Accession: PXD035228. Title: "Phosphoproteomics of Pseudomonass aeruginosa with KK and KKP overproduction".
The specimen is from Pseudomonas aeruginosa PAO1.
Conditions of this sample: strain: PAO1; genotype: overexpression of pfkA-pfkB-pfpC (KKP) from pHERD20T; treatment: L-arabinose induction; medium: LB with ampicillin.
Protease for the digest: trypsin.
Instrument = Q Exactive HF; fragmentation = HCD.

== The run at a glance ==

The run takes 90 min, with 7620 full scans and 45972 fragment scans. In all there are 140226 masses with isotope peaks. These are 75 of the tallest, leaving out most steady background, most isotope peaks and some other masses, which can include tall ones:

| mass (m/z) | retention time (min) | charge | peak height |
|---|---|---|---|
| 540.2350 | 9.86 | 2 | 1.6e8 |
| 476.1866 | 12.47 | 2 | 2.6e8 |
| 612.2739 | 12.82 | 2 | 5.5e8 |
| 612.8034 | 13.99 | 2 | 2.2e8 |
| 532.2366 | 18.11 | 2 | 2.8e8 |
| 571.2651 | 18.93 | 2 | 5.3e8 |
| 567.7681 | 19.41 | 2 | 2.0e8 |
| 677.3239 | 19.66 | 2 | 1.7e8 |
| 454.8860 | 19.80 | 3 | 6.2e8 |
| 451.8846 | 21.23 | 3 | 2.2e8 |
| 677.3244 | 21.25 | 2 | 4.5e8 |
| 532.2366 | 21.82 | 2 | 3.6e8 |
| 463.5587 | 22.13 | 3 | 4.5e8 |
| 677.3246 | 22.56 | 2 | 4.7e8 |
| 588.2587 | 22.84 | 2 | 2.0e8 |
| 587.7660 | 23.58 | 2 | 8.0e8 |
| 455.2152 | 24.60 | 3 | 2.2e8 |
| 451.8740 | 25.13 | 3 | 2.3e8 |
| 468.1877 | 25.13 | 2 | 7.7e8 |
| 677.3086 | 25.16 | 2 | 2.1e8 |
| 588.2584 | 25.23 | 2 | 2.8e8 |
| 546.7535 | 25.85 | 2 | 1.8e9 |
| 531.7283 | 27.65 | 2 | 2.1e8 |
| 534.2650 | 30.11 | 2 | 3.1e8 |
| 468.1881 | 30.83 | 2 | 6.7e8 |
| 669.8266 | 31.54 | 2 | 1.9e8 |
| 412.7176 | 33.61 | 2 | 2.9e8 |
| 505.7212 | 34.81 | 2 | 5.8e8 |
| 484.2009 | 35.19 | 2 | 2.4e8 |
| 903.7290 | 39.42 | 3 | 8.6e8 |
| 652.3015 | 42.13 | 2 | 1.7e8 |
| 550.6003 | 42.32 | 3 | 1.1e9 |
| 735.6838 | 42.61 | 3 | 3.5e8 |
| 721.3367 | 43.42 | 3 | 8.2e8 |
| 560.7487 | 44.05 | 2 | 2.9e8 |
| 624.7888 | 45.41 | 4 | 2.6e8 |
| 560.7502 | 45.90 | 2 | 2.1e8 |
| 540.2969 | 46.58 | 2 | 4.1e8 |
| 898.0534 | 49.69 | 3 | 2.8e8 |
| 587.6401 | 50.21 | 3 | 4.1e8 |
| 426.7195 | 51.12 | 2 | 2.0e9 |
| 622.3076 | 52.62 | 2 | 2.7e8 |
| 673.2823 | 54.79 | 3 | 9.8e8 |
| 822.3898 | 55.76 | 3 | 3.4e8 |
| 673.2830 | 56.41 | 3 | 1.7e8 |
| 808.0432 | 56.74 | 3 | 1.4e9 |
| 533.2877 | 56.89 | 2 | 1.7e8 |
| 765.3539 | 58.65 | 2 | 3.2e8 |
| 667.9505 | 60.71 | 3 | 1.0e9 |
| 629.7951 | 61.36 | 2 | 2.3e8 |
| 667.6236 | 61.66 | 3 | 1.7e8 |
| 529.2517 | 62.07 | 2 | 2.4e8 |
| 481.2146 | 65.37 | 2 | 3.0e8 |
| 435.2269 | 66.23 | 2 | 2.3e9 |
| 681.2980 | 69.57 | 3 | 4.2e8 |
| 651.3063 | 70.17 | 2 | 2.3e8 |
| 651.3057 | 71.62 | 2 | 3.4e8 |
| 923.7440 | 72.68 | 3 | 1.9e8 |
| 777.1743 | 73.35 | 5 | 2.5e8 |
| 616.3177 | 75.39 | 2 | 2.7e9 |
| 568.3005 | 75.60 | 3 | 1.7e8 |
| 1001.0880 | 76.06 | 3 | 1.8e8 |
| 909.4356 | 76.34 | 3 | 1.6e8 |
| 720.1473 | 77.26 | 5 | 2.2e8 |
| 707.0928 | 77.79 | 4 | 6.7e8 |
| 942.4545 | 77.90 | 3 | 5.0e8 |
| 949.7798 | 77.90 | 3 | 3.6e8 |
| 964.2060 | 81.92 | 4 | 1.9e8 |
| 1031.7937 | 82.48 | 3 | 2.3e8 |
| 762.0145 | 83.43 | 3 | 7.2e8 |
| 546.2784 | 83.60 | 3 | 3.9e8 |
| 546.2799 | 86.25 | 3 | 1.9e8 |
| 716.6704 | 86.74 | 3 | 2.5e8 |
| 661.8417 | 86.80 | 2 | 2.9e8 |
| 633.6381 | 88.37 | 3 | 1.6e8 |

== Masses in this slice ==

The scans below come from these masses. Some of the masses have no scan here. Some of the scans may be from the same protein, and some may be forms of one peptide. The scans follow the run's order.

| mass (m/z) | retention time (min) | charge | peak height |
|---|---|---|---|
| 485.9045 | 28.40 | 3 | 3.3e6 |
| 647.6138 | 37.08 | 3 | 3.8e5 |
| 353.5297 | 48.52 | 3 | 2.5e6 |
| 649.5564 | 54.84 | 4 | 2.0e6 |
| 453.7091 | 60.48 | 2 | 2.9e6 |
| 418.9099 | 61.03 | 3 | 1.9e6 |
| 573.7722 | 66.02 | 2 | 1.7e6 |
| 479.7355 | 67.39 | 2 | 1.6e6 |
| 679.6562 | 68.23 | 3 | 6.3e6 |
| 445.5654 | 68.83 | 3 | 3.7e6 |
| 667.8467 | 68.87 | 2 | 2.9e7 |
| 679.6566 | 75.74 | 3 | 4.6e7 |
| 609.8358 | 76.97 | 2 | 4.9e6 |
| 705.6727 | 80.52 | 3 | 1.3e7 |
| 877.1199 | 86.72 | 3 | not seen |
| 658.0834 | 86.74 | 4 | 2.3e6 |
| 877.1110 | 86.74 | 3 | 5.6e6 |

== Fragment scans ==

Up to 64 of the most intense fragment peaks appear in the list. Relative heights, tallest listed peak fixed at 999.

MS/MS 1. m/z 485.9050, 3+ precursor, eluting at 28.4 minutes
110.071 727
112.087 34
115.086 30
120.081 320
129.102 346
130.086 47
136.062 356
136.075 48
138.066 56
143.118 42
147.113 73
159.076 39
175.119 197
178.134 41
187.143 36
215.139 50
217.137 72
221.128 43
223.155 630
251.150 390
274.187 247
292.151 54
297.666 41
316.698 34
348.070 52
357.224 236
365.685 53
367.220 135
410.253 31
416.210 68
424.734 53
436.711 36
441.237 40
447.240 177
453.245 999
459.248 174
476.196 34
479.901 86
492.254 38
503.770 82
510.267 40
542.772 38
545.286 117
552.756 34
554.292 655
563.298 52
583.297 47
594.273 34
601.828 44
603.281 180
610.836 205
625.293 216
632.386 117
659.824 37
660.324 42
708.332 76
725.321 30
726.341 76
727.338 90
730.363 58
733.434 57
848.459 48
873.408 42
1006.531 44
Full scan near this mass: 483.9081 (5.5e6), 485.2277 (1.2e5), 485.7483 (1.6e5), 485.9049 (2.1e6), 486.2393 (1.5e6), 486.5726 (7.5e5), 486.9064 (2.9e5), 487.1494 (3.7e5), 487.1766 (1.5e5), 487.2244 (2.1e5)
Ions assigned:
175.119,y1
274.187,y2
583.297,y4
292.151,y4++
730.363,y5
365.685,y5++
416.210,y6++
552.756,y9++
603.281,y10++
659.824,y11++
251.150,b2
510.267,b5
625.293,b6
726.341,b7
873.408,b8
357.224,y3-H3PO4
632.386,y5-H3PO4
316.698,y5-H3PO4++
733.434,y6-H3PO4
367.220,y6-H3PO4++
848.459,y7-H3PO4
424.734,y7-H3PO4++
1006.531,y9-H3PO4
503.770,y9-H3PO4++
554.292,y10-H3PO4++
594.273,y10-H2O++
610.836,y11-H3PO4++
492.254,b5-H2O
708.332,b7-H2O
542.772,b10-H3PO4++
223.155,a2
453.245,precursor-H3PO4+++
479.901,precursor-H2O+++
159.076,int(TG)
187.143,int(IT-CO)
215.139,int(IT)
110.071,immonium H
112.087,immonium R-NH3
120.081,immonium F
660.324,y11++ iso1
Possible peptides:
  HITGTDTFKT[Phospho]VR [99%]

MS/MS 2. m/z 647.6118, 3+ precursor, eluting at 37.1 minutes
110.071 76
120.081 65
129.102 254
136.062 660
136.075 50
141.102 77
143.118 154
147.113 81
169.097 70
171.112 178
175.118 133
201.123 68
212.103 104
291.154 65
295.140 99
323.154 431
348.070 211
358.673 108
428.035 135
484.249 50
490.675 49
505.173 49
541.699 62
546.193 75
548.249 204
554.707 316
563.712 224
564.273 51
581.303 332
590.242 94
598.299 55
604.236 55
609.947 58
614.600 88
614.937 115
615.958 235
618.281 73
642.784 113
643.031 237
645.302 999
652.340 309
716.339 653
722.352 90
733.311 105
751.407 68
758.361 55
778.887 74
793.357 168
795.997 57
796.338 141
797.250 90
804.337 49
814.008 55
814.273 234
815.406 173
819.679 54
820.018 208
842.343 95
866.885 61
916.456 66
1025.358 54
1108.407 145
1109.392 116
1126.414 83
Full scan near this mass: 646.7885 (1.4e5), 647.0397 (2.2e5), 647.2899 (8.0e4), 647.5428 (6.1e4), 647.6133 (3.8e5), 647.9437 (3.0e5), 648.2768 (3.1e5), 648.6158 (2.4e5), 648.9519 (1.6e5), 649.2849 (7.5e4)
Ions assigned:
175.118,y1
548.249,y4
645.302,y5
323.154,y5++
716.339,y6
358.673,y6++
815.406,y7
916.456,y8
564.273,y10++
171.112,b2
814.273,b7
1126.414,b10
484.249,y4-CH4SO
581.303,y5-CH4SO
291.154,y5-CH4SO++
652.340,y6-CH4SO
751.407,y7-CH4SO
797.250,b7-NH3
1108.407,b10-H2O
1109.392,b10-NH3
143.118,a2
141.102,int(AP-CO)
169.097,int(AP)
201.123,int(TV)
212.103,int(NP)
136.075,immonium Y
Possible peptides:
  VAGNDY[Phospho]NPNTVAPPEM[Oxidation]R [99%]

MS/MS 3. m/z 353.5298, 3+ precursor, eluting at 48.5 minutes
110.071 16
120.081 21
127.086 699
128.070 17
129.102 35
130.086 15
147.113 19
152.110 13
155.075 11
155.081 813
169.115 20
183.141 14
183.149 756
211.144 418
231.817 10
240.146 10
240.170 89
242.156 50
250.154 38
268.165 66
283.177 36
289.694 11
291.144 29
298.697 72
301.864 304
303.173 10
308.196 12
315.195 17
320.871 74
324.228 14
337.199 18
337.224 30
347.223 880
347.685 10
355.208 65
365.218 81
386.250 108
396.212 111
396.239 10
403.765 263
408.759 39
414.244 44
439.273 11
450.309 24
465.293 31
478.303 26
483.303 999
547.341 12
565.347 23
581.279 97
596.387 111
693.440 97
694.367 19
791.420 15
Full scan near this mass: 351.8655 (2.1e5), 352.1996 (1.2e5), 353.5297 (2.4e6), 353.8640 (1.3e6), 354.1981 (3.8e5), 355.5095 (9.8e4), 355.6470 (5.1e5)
Ions assigned:
147.113,y1
152.110,y2++
581.279,y4
291.144,y4++
694.367,y5
347.685,y5++
791.420,y6
396.212,y6++
155.081,b2
268.165,b3
365.218,b4
478.303,b5
129.102,y1-H2O
130.086,y1-NH3
386.250,y3-H3PO4
483.303,y4-H3PO4
242.156,y4-H3PO4++
596.387,y5-H3PO4
298.697,y5-H3PO4++
693.440,y6-H3PO4
347.223,y6-H3PO4++
403.765,y7-H3PO4++
250.154,b3-H2O
127.086,a2
240.170,a3
337.224,a4
450.309,a5
320.871,precursor-H3PO4+++
183.149,int(PI-CO)
211.144,int(PI)
308.196,int(PIP)
324.228,int(IPL)
Possible peptides:
  GPIPLPT[Phospho]RK [99%]

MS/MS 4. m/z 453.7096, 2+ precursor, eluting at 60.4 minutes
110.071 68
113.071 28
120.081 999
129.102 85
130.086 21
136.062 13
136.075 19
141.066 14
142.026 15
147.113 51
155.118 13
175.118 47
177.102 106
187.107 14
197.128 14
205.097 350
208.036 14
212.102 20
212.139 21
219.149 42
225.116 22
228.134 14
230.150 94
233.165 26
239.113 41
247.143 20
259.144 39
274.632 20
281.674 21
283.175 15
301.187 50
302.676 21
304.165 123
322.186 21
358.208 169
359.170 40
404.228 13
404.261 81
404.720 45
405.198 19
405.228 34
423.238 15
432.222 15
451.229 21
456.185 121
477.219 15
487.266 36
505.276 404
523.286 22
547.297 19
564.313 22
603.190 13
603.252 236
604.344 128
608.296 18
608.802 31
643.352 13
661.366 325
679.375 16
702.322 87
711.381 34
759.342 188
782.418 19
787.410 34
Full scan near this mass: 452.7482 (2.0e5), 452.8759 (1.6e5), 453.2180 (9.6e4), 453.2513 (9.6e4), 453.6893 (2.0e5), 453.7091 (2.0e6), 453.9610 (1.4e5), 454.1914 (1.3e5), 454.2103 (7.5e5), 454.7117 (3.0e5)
Ions assigned:
147.113,y1
456.185,y4
603.252,y5
702.322,y6
759.342,y7
205.097,b2
304.165,b3
451.229,b4
129.102,y1-H2O
130.086,y1-NH3
230.150,y2-H3PO4
301.187,y3-H3PO4
358.208,y4-H3PO4
505.276,y5-H3PO4
604.344,y6-H3PO4
302.676,y6-H3PO4++
661.366,y7-H3PO4
177.102,a2
423.238,a4
404.720,precursor-H3PO4++
219.149,int(VF-CO)
247.143,int(VF)
120.081,immonium F
Possible peptides:
  FGVFGAT[Phospho]K [99%]

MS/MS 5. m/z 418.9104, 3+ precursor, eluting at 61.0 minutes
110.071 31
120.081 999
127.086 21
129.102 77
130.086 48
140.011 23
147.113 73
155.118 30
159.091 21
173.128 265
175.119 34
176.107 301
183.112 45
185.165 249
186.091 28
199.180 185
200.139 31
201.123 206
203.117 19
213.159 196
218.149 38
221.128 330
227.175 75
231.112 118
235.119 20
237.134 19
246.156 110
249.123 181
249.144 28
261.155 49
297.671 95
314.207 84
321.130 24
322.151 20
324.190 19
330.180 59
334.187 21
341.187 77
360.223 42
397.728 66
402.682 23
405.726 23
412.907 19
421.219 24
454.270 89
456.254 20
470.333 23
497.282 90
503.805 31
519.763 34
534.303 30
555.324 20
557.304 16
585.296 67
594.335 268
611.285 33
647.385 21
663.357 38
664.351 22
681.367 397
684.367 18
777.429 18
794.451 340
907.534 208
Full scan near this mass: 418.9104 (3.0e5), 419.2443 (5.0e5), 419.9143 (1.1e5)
Ions assigned:
147.113,y1
261.155,y2
360.223,y3
497.282,y4
249.144,y4++
594.335,y5
297.671,y5++
681.367,y6
341.187,y6++
794.451,y7
397.728,y7++
907.534,y8
454.270,y8++
503.805,y9++
249.123,b2
129.102,y1-H2O
130.086,y1-NH3
663.357,y6-H2O
777.429,y7-NH3
231.112,b2-H2O
330.180,b3-H2O
221.128,a2
412.907,precursor-H2O+++
173.128,int(TV-CO)
183.112,int(TV-H2O)
185.165,int(VL-CO)
199.180,int(LI-CO)
201.123,int(TV)
213.159,int(VL)
227.175,int(LI)
235.119,int(PH)
237.134,int(HV)
314.207,int(TVL)
322.151,int(SPH)
334.187,int(PHV)
421.219,int(SPHV)
110.071,immonium H
120.081,immonium F
Possible peptides:
  FTVLISPHVNK [99%]

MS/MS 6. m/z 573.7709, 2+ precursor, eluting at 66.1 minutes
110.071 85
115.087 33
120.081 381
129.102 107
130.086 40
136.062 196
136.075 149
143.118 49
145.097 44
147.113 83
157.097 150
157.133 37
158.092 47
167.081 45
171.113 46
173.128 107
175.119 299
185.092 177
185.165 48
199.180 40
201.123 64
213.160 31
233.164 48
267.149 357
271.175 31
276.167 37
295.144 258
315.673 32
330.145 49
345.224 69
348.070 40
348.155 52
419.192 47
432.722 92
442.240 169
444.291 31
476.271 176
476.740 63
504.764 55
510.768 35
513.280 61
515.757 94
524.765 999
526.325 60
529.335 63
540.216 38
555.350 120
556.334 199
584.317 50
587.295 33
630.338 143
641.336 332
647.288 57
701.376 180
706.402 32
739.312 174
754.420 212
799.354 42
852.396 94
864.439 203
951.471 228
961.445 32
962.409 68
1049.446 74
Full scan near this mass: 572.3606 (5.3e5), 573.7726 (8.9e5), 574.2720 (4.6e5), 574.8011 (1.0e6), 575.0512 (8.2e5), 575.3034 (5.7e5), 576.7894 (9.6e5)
Ions assigned:
175.119,y1
276.167,y2
540.216,y4
739.312,y7
852.396,y8
295.144,b2
158.092,y1-NH3
442.240,y4-H3PO4
513.280,y5-H3PO4
584.317,y6-H3PO4
641.336,y7-H3PO4
754.420,y8-H3PO4
267.149,a2
120.081,immonium F
Possible peptides:
  FFIGAAPS[Phospho]TR [90%]
  FFIGAAPST[Phospho]R [5%]
Localization is not certain.

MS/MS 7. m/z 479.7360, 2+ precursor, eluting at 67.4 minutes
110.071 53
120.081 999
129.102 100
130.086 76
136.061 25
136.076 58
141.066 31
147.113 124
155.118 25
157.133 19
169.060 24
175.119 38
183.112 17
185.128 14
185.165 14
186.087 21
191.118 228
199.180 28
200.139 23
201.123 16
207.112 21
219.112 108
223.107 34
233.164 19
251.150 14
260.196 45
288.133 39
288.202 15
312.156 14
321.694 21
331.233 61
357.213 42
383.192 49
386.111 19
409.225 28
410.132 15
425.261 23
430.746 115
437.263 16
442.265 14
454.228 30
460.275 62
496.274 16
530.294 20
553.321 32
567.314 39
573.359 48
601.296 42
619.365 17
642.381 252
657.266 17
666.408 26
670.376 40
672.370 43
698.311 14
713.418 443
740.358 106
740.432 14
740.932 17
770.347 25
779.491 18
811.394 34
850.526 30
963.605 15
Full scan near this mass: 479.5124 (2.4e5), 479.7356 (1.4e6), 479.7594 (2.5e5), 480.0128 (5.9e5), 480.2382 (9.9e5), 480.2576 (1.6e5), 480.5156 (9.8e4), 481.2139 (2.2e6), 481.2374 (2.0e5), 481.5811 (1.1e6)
Ions assigned:
147.113,y1
260.196,y2
331.233,y3
460.275,y4
573.359,y5
740.358,y6
811.394,y7
219.112,b2
386.111,b3
129.102,y1-H2O
130.086,y1-NH3
442.265,y4-H2O
642.381,y6-H3PO4
321.694,y6-H3PO4++
713.418,y7-H3PO4
357.213,y7-H3PO4++
288.133,b3-H3PO4
601.296,b6-H3PO4
191.118,a2
430.746,precursor-H3PO4++
157.133,int(AL-CO)
185.128,int(AL)
410.132,int(S[Phospho]LE)
120.081,immonium F
Possible peptides:
  FAS[Phospho]LEALK [99%]

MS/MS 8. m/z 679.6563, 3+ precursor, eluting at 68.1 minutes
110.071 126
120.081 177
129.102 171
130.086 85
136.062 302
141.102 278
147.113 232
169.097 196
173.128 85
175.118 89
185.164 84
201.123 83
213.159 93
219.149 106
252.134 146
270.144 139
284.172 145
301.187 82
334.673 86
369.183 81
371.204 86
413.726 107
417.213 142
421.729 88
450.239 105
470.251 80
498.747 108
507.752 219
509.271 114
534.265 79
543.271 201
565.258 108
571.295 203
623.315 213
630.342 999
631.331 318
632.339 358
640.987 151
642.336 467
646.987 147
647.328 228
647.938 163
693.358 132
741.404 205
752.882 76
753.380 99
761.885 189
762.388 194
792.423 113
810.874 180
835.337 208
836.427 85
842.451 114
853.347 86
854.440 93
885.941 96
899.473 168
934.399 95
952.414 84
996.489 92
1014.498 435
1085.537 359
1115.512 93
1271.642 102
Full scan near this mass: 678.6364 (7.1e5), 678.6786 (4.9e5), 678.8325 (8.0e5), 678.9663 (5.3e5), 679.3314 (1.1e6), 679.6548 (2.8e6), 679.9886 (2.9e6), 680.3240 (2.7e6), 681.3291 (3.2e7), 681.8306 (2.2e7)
Ions assigned:
147.113,y1
284.172,y2
543.271,y4
842.451,y7
421.729,y7++
899.473,y8
450.239,y8++
1014.498,y9
507.752,y9++
1085.537,y10
129.102,y1-H2O
130.086,y1-NH3
996.489,y9-H2O
498.747,y9-H2O++
534.265,y10-H2O++
110.071,immonium H
Possible peptides:
  DGT[Phospho]MRVVLADGSVLMQHK [90%]

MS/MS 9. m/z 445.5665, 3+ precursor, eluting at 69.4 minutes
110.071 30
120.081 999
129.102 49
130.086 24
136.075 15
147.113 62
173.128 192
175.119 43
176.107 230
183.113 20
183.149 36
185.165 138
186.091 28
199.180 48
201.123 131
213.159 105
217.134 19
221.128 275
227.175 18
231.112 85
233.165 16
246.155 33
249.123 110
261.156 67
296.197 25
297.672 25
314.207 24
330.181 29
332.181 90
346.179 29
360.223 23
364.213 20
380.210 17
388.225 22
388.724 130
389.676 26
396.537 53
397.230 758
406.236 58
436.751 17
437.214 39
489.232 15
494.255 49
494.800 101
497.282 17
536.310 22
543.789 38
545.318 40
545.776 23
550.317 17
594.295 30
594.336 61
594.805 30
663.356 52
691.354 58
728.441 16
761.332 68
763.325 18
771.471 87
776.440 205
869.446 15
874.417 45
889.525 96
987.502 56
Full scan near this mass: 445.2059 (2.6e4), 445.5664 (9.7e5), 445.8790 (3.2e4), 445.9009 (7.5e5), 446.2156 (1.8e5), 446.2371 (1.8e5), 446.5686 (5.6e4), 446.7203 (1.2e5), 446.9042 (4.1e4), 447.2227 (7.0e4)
Against scan 5, this peptide measures about 79.97 Da heavier. Recurring here: scan 5's b2, y1, y2, y3, y4, y5 and y5++. Shifted by that mass, divided by the ion's charge: that scan's y6 to 761.332, y7 to 874.417, y8 to 987.502, y8++ to 494.255, y9++ to 543.789.
Ions assigned:
147.113,y1
261.156,y2
360.223,y3
497.282,y4
594.336,y5
297.672,y5++
761.332,y6
874.417,y7
987.502,y8
494.255,y8++
543.789,y9++
249.123,b2
129.102,y1-H2O
130.086,y1-NH3
663.356,y6-H3PO4
332.181,y6-H3PO4++
776.440,y7-H3PO4
388.724,y7-H3PO4++
889.525,y8-H3PO4
494.800,y9-H3PO4++
231.112,b2-H2O
330.181,b3-H2O
221.128,a2
173.128,int(TV-CO)
183.113,int(TV-H2O)
185.165,int(VL-CO)
199.180,int(LI-CO)
201.123,int(TV)
213.159,int(VL)
227.175,int(LI)
296.197,int(TVL-H2O)
314.207,int(TVL)
110.071,immonium H
120.081,immonium F
Possible peptides:
  FTVLIS[Phospho]PHVNK [99%]

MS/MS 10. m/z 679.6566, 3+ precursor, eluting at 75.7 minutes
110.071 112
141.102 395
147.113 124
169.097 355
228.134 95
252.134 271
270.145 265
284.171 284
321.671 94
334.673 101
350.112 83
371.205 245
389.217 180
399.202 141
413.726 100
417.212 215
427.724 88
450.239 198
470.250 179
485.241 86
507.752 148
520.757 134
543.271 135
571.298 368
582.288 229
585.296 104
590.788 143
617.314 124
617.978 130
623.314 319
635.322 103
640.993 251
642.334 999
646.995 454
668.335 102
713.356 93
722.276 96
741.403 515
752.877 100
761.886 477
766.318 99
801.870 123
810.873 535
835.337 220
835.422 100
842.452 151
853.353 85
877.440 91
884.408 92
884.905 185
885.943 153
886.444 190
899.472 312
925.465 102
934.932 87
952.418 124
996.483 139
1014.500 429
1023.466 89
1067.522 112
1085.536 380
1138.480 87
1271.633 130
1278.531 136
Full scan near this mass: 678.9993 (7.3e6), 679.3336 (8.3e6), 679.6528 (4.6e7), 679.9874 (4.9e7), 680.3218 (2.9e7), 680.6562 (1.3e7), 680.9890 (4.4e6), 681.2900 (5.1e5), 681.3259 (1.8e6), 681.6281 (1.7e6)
The same precursor as scan 8, but 8 min later. The peaks in common include that scan's y2, y4, y7, y8, y8++, y9, y9++ and y10.
Ions assigned:
147.113,y1
284.171,y2
543.271,y4
842.452,y7
899.472,y8
450.239,y8++
1014.500,y9
507.752,y9++
1085.536,y10
952.418,b8
1023.466,b9
1138.480,b10
996.483,y9-H2O
1067.522,y10-H2O
722.276,b6-H2O
427.724,b8-H3PO4++
520.757,b10-H3PO4++
646.995,precursor-H3PO4+++
110.071,immonium H
Possible peptides:
  DGT[Phospho]MRVVLADGSVLMQHK [85%]

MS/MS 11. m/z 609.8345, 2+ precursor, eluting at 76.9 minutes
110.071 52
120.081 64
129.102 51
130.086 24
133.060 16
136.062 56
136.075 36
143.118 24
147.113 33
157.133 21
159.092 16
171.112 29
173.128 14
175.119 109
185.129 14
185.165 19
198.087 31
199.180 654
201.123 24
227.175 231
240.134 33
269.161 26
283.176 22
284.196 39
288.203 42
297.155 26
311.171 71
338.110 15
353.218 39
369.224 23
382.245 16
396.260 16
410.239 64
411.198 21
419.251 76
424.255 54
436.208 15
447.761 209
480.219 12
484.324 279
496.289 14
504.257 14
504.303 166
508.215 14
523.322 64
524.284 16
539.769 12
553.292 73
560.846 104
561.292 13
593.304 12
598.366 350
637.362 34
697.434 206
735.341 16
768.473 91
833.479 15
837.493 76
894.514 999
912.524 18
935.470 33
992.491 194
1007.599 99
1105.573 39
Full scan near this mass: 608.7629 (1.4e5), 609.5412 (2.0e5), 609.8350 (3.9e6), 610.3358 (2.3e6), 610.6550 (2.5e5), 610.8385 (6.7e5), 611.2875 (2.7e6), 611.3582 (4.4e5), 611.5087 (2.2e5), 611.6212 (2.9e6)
Ions assigned:
175.119,y1
288.203,y2
484.324,y4
598.366,y5
697.434,y6
768.473,y7
935.470,y8
992.491,y9
1105.573,y10
553.292,y10++
227.175,b2
284.196,b3
735.341,b7
837.493,y8-H3PO4
419.251,y8-H3PO4++
894.514,y9-H3PO4
447.761,y9-H3PO4++
1007.599,y10-H3PO4
504.303,y10-H3PO4++
353.218,b4-H3PO4
424.255,b5-H3PO4
523.322,b6-H3PO4
637.362,b7-H3PO4
833.479,b9-H3PO4
199.180,a2
560.846,precursor-H3PO4++
143.118,int(LG-CO)
171.112,int(LG)
311.171,int(VNP)
338.110,int(LGS[Phospho])
410.239,int(VNPV)
Possible peptides:
  ILGS[Phospho]AVNPVLR [99%]

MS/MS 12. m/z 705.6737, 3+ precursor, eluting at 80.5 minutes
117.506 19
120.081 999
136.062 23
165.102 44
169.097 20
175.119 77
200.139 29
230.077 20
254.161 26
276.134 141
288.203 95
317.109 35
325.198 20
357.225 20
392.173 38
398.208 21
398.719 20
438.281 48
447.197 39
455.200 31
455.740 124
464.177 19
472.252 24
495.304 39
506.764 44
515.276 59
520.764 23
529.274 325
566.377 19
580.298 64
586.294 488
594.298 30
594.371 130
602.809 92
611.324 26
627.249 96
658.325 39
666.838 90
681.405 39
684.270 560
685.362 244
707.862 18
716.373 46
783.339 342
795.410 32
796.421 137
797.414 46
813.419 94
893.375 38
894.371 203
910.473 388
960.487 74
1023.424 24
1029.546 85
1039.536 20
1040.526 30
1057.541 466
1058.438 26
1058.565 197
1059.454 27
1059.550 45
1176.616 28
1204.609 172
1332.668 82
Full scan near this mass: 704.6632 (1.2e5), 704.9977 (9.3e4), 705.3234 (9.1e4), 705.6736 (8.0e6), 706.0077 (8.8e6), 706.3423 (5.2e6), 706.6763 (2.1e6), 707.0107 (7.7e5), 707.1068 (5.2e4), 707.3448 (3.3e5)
Ions assigned:
175.119,y1
288.203,y2
455.200,y3
627.249,y5
684.270,y6
783.339,y7
392.173,y7++
254.161,b2
325.198,b3
438.281,b4
495.304,b5
594.371,b6
681.405,b7
398.719,b8++
910.473,b9
455.740,b9++
1057.541,b10
529.274,b10++
1204.609,b11
602.809,b11++
1332.668,b12
666.838,b12++
716.373,b13++
357.225,y3-H3PO4
472.252,y4-H3PO4
586.294,y6-H3PO4
685.362,y7-H3PO4
813.419,y8-H3PO4
894.371,y8-NH3
447.197,y8-H2O++
960.487,y9-H3PO4
1039.536,b10-H2O
520.764,b10-NH3++
594.298,b11-NH3++
658.325,b12-NH3++
707.862,b13-NH3++
566.377,a6
1029.546,a10
1176.616,a11
169.097,int(PA)
230.077,int(DN)
276.134,int(FQ)
317.109,int(SDN)
464.177,int(SDNF)
120.081,immonium F
Possible peptides:
  RPAIGVSDNFFQVGGDS[Phospho]IR [99%]

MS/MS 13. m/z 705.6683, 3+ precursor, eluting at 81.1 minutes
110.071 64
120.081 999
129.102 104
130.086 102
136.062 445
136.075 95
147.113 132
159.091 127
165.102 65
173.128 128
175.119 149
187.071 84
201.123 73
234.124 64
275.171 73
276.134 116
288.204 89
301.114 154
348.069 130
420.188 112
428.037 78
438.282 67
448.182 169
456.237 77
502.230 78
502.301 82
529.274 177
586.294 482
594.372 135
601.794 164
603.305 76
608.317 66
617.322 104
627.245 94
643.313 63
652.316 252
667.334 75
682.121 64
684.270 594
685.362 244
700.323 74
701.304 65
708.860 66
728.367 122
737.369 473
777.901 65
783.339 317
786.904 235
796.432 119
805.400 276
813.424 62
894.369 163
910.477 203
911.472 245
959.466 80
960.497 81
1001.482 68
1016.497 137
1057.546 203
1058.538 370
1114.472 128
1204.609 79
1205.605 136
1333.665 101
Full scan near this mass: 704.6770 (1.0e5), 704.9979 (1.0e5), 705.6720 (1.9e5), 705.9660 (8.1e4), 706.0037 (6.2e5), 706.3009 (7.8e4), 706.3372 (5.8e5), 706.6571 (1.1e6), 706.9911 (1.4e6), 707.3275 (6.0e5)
The same precursor as scan 12. Shared peaks include that scan's b10, b10++, b11, y1, y2, y5, y6 and y7.
Ions assigned:
175.119,y1
288.204,y2
627.245,y5
684.270,y6
783.339,y7
438.282,b4
594.372,b6
796.432,b8
910.477,b9
1057.546,b10
529.274,b10++
1204.609,b11
586.294,y6-H3PO4
685.362,y7-H3PO4
813.424,y8-H3PO4
894.369,y8-NH3
960.497,y9-H3PO4
276.134,int(FQ)
120.081,immonium F
Possible peptides:
  RPAIGVSDNFFQVGGDS[Phospho]IR [99%]

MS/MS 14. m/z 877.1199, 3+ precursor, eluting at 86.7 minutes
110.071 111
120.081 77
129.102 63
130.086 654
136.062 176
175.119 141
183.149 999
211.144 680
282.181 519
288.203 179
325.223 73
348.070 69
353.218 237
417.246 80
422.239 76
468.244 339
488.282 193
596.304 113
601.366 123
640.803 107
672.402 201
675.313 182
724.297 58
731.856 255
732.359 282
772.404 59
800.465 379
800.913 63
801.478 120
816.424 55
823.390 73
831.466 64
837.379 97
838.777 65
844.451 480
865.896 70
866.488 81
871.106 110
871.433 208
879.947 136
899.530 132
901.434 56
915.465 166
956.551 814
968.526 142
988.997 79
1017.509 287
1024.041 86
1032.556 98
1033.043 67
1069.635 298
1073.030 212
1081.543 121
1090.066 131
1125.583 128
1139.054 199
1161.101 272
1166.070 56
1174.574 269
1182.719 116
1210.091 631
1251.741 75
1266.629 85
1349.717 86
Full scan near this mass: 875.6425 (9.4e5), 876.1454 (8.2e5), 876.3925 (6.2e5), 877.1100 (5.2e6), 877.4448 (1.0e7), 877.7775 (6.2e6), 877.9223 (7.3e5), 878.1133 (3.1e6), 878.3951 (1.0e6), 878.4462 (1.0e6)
Ions assigned:
175.119,y1
288.203,y2
417.246,y3
488.282,y4
601.366,y5
672.402,y6
800.465,y7
899.530,y8
956.551,y9
1069.635,y10
1182.719,y11
1349.717,y12
772.404,y14++
800.913,y15++
879.947,y17++
915.465,y18++
988.997,y19++
1017.509,y20++
1081.543,y21++
1139.054,y22++
1174.574,y23++
1210.091,y24++
1266.629,y25++
211.144,b2
282.181,b3
353.218,b4
468.244,b5
596.304,b6
871.433,b9
640.803,b14++
724.297,b15++
837.379,b17++
865.896,b18++
1251.741,y12-H3PO4
968.526,y20-H3PO4++
1032.556,y21-H3PO4++
1073.030,y21-NH3++
1090.066,y22-H3PO4++
1125.583,y23-H3PO4++
1161.101,y24-H3PO4++
675.313,b15-H3PO4++
731.856,b16-H3PO4++
183.149,a2
325.223,a4
844.451,precursor-H3PO4+++
871.106,precursor-H2O+++
110.071,immonium H
120.081,immonium F
732.359,b16-H3PO4++ iso1
Possible peptides:
  PLAADQGFASAGGHS[Phospho]LLGVQAIAELR [99%]

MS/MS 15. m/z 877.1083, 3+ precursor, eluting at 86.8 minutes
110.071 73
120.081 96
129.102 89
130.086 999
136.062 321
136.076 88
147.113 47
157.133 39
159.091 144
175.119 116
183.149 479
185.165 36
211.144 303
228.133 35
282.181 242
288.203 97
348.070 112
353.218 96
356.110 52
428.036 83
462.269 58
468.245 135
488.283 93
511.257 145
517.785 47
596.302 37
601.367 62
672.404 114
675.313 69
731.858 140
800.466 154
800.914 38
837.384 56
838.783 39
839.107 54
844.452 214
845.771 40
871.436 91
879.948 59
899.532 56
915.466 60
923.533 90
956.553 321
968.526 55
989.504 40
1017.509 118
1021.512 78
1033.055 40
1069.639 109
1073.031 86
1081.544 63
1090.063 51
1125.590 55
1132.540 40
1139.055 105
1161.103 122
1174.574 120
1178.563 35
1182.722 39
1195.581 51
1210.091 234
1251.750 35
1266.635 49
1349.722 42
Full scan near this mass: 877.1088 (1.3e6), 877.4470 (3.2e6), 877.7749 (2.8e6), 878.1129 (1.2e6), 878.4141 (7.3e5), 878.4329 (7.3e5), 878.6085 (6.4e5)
The same precursor as scan 14 and at about the same time. Shared peaks include that scan's y17++, y18++, y20++, y21++, y22++, y23++, y24++ and y25++.
Ions assigned:
175.119,y1
288.203,y2
488.283,y4
601.367,y5
672.404,y6
800.466,y7
899.532,y8
956.553,y9
1069.639,y10
1182.722,y11
1349.722,y12
800.914,y15++
879.948,y17++
915.466,y18++
1017.509,y20++
1081.544,y21++
1139.055,y22++
1174.574,y23++
1210.091,y24++
1266.635,y25++
211.144,b2
282.181,b3
353.218,b4
468.245,b5
596.302,b6
871.436,b9
837.384,b17++
1251.750,y12-H3PO4
968.526,y20-H3PO4++
1073.031,y21-NH3++
1090.063,y22-H3PO4++
1125.590,y23-H3PO4++
1161.103,y24-H3PO4++
675.313,b15-H3PO4++
731.858,b16-H3PO4++
183.149,a2
844.452,precursor-H3PO4+++
228.133,int(VQ)
110.071,immonium H
120.081,immonium F
Possible peptides:
  PLAADQGFASAGGHS[Phospho]LLGVQAIAELR [98%]

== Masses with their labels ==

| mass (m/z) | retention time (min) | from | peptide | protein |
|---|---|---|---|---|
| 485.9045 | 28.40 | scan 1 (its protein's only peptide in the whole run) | HITGTDTFKT[Phospho]VR | PA0587 (rests on one peptide) |
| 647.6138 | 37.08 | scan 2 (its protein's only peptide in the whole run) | VAGNDY[Phospho]NPNTVAPPEM[Oxidation]R | ParB-like N-terminal domain-containing protein (Q9I1Y9) (rests on one peptide) |
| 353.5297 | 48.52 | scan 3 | GPIPLPT[Phospho]RK | rpsJ |
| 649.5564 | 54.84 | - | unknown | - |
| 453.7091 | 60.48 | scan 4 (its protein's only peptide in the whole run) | FGVFGAT[Phospho]K | rpmE (rests on one peptide) |
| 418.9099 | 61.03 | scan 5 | FTVLISPHVNK | rpsJ |
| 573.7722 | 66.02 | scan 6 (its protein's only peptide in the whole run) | FFIGAAPS[Phospho]TR (site uncertain) | Dihydrolipoamide acetyltransferase component of pyruvate dehydrogenase complex (Q9HYJ0) (rests on one peptide) |
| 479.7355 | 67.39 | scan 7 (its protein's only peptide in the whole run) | FAS[Phospho]LEALK | ribF (rests on one peptide) |
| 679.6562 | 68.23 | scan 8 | DGT[Phospho]MRVVLADGSVLMQHK | idh |
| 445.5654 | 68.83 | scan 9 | FTVLIS[Phospho]PHVNK | rpsJ |
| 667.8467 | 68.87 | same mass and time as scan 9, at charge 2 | FTVLIS[Phospho]PHVNK | rpsJ |
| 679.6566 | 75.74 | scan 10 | DGT[Phospho]MRVVLADGSVLMQHK | idh |
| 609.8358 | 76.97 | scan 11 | ILGS[Phospho]AVNPVLR | idh |
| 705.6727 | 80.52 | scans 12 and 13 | RPAIGVSDNFFQVGGDS[Phospho]IR | ambE |
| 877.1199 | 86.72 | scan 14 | PLAADQGFASAGGHS[Phospho]LLGVQAIAELR | ambE |
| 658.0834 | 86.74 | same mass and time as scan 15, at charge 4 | PLAADQGFASAGGHS[Phospho]LLGVQAIAELR | ambE |
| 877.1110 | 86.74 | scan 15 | PLAADQGFASAGGHS[Phospho]LLGVQAIAELR | ambE |

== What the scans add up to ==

- Scans 3, 5 and 9: 2 peptides of Small ribosomal subunit protein uS10 (rpsJ, Q9HWD4). These scans cover residues 38-46 and 49-59 of its 103 residues.
- Scans 8, 10 and 11: 2 peptides of Isocitrate dehydrogenase [NADP] (idh, Q9I0L4). These scans cover residues 130-140 and 432-449 of its 741 residues.
- Scans 12, 13, 14 and 15: 2 peptides of AMB antimetabolite synthetase AmbE (ambE, Q9I1H3). These scans cover residues 1270-1288 and 1805-1830 of its 2124 residues.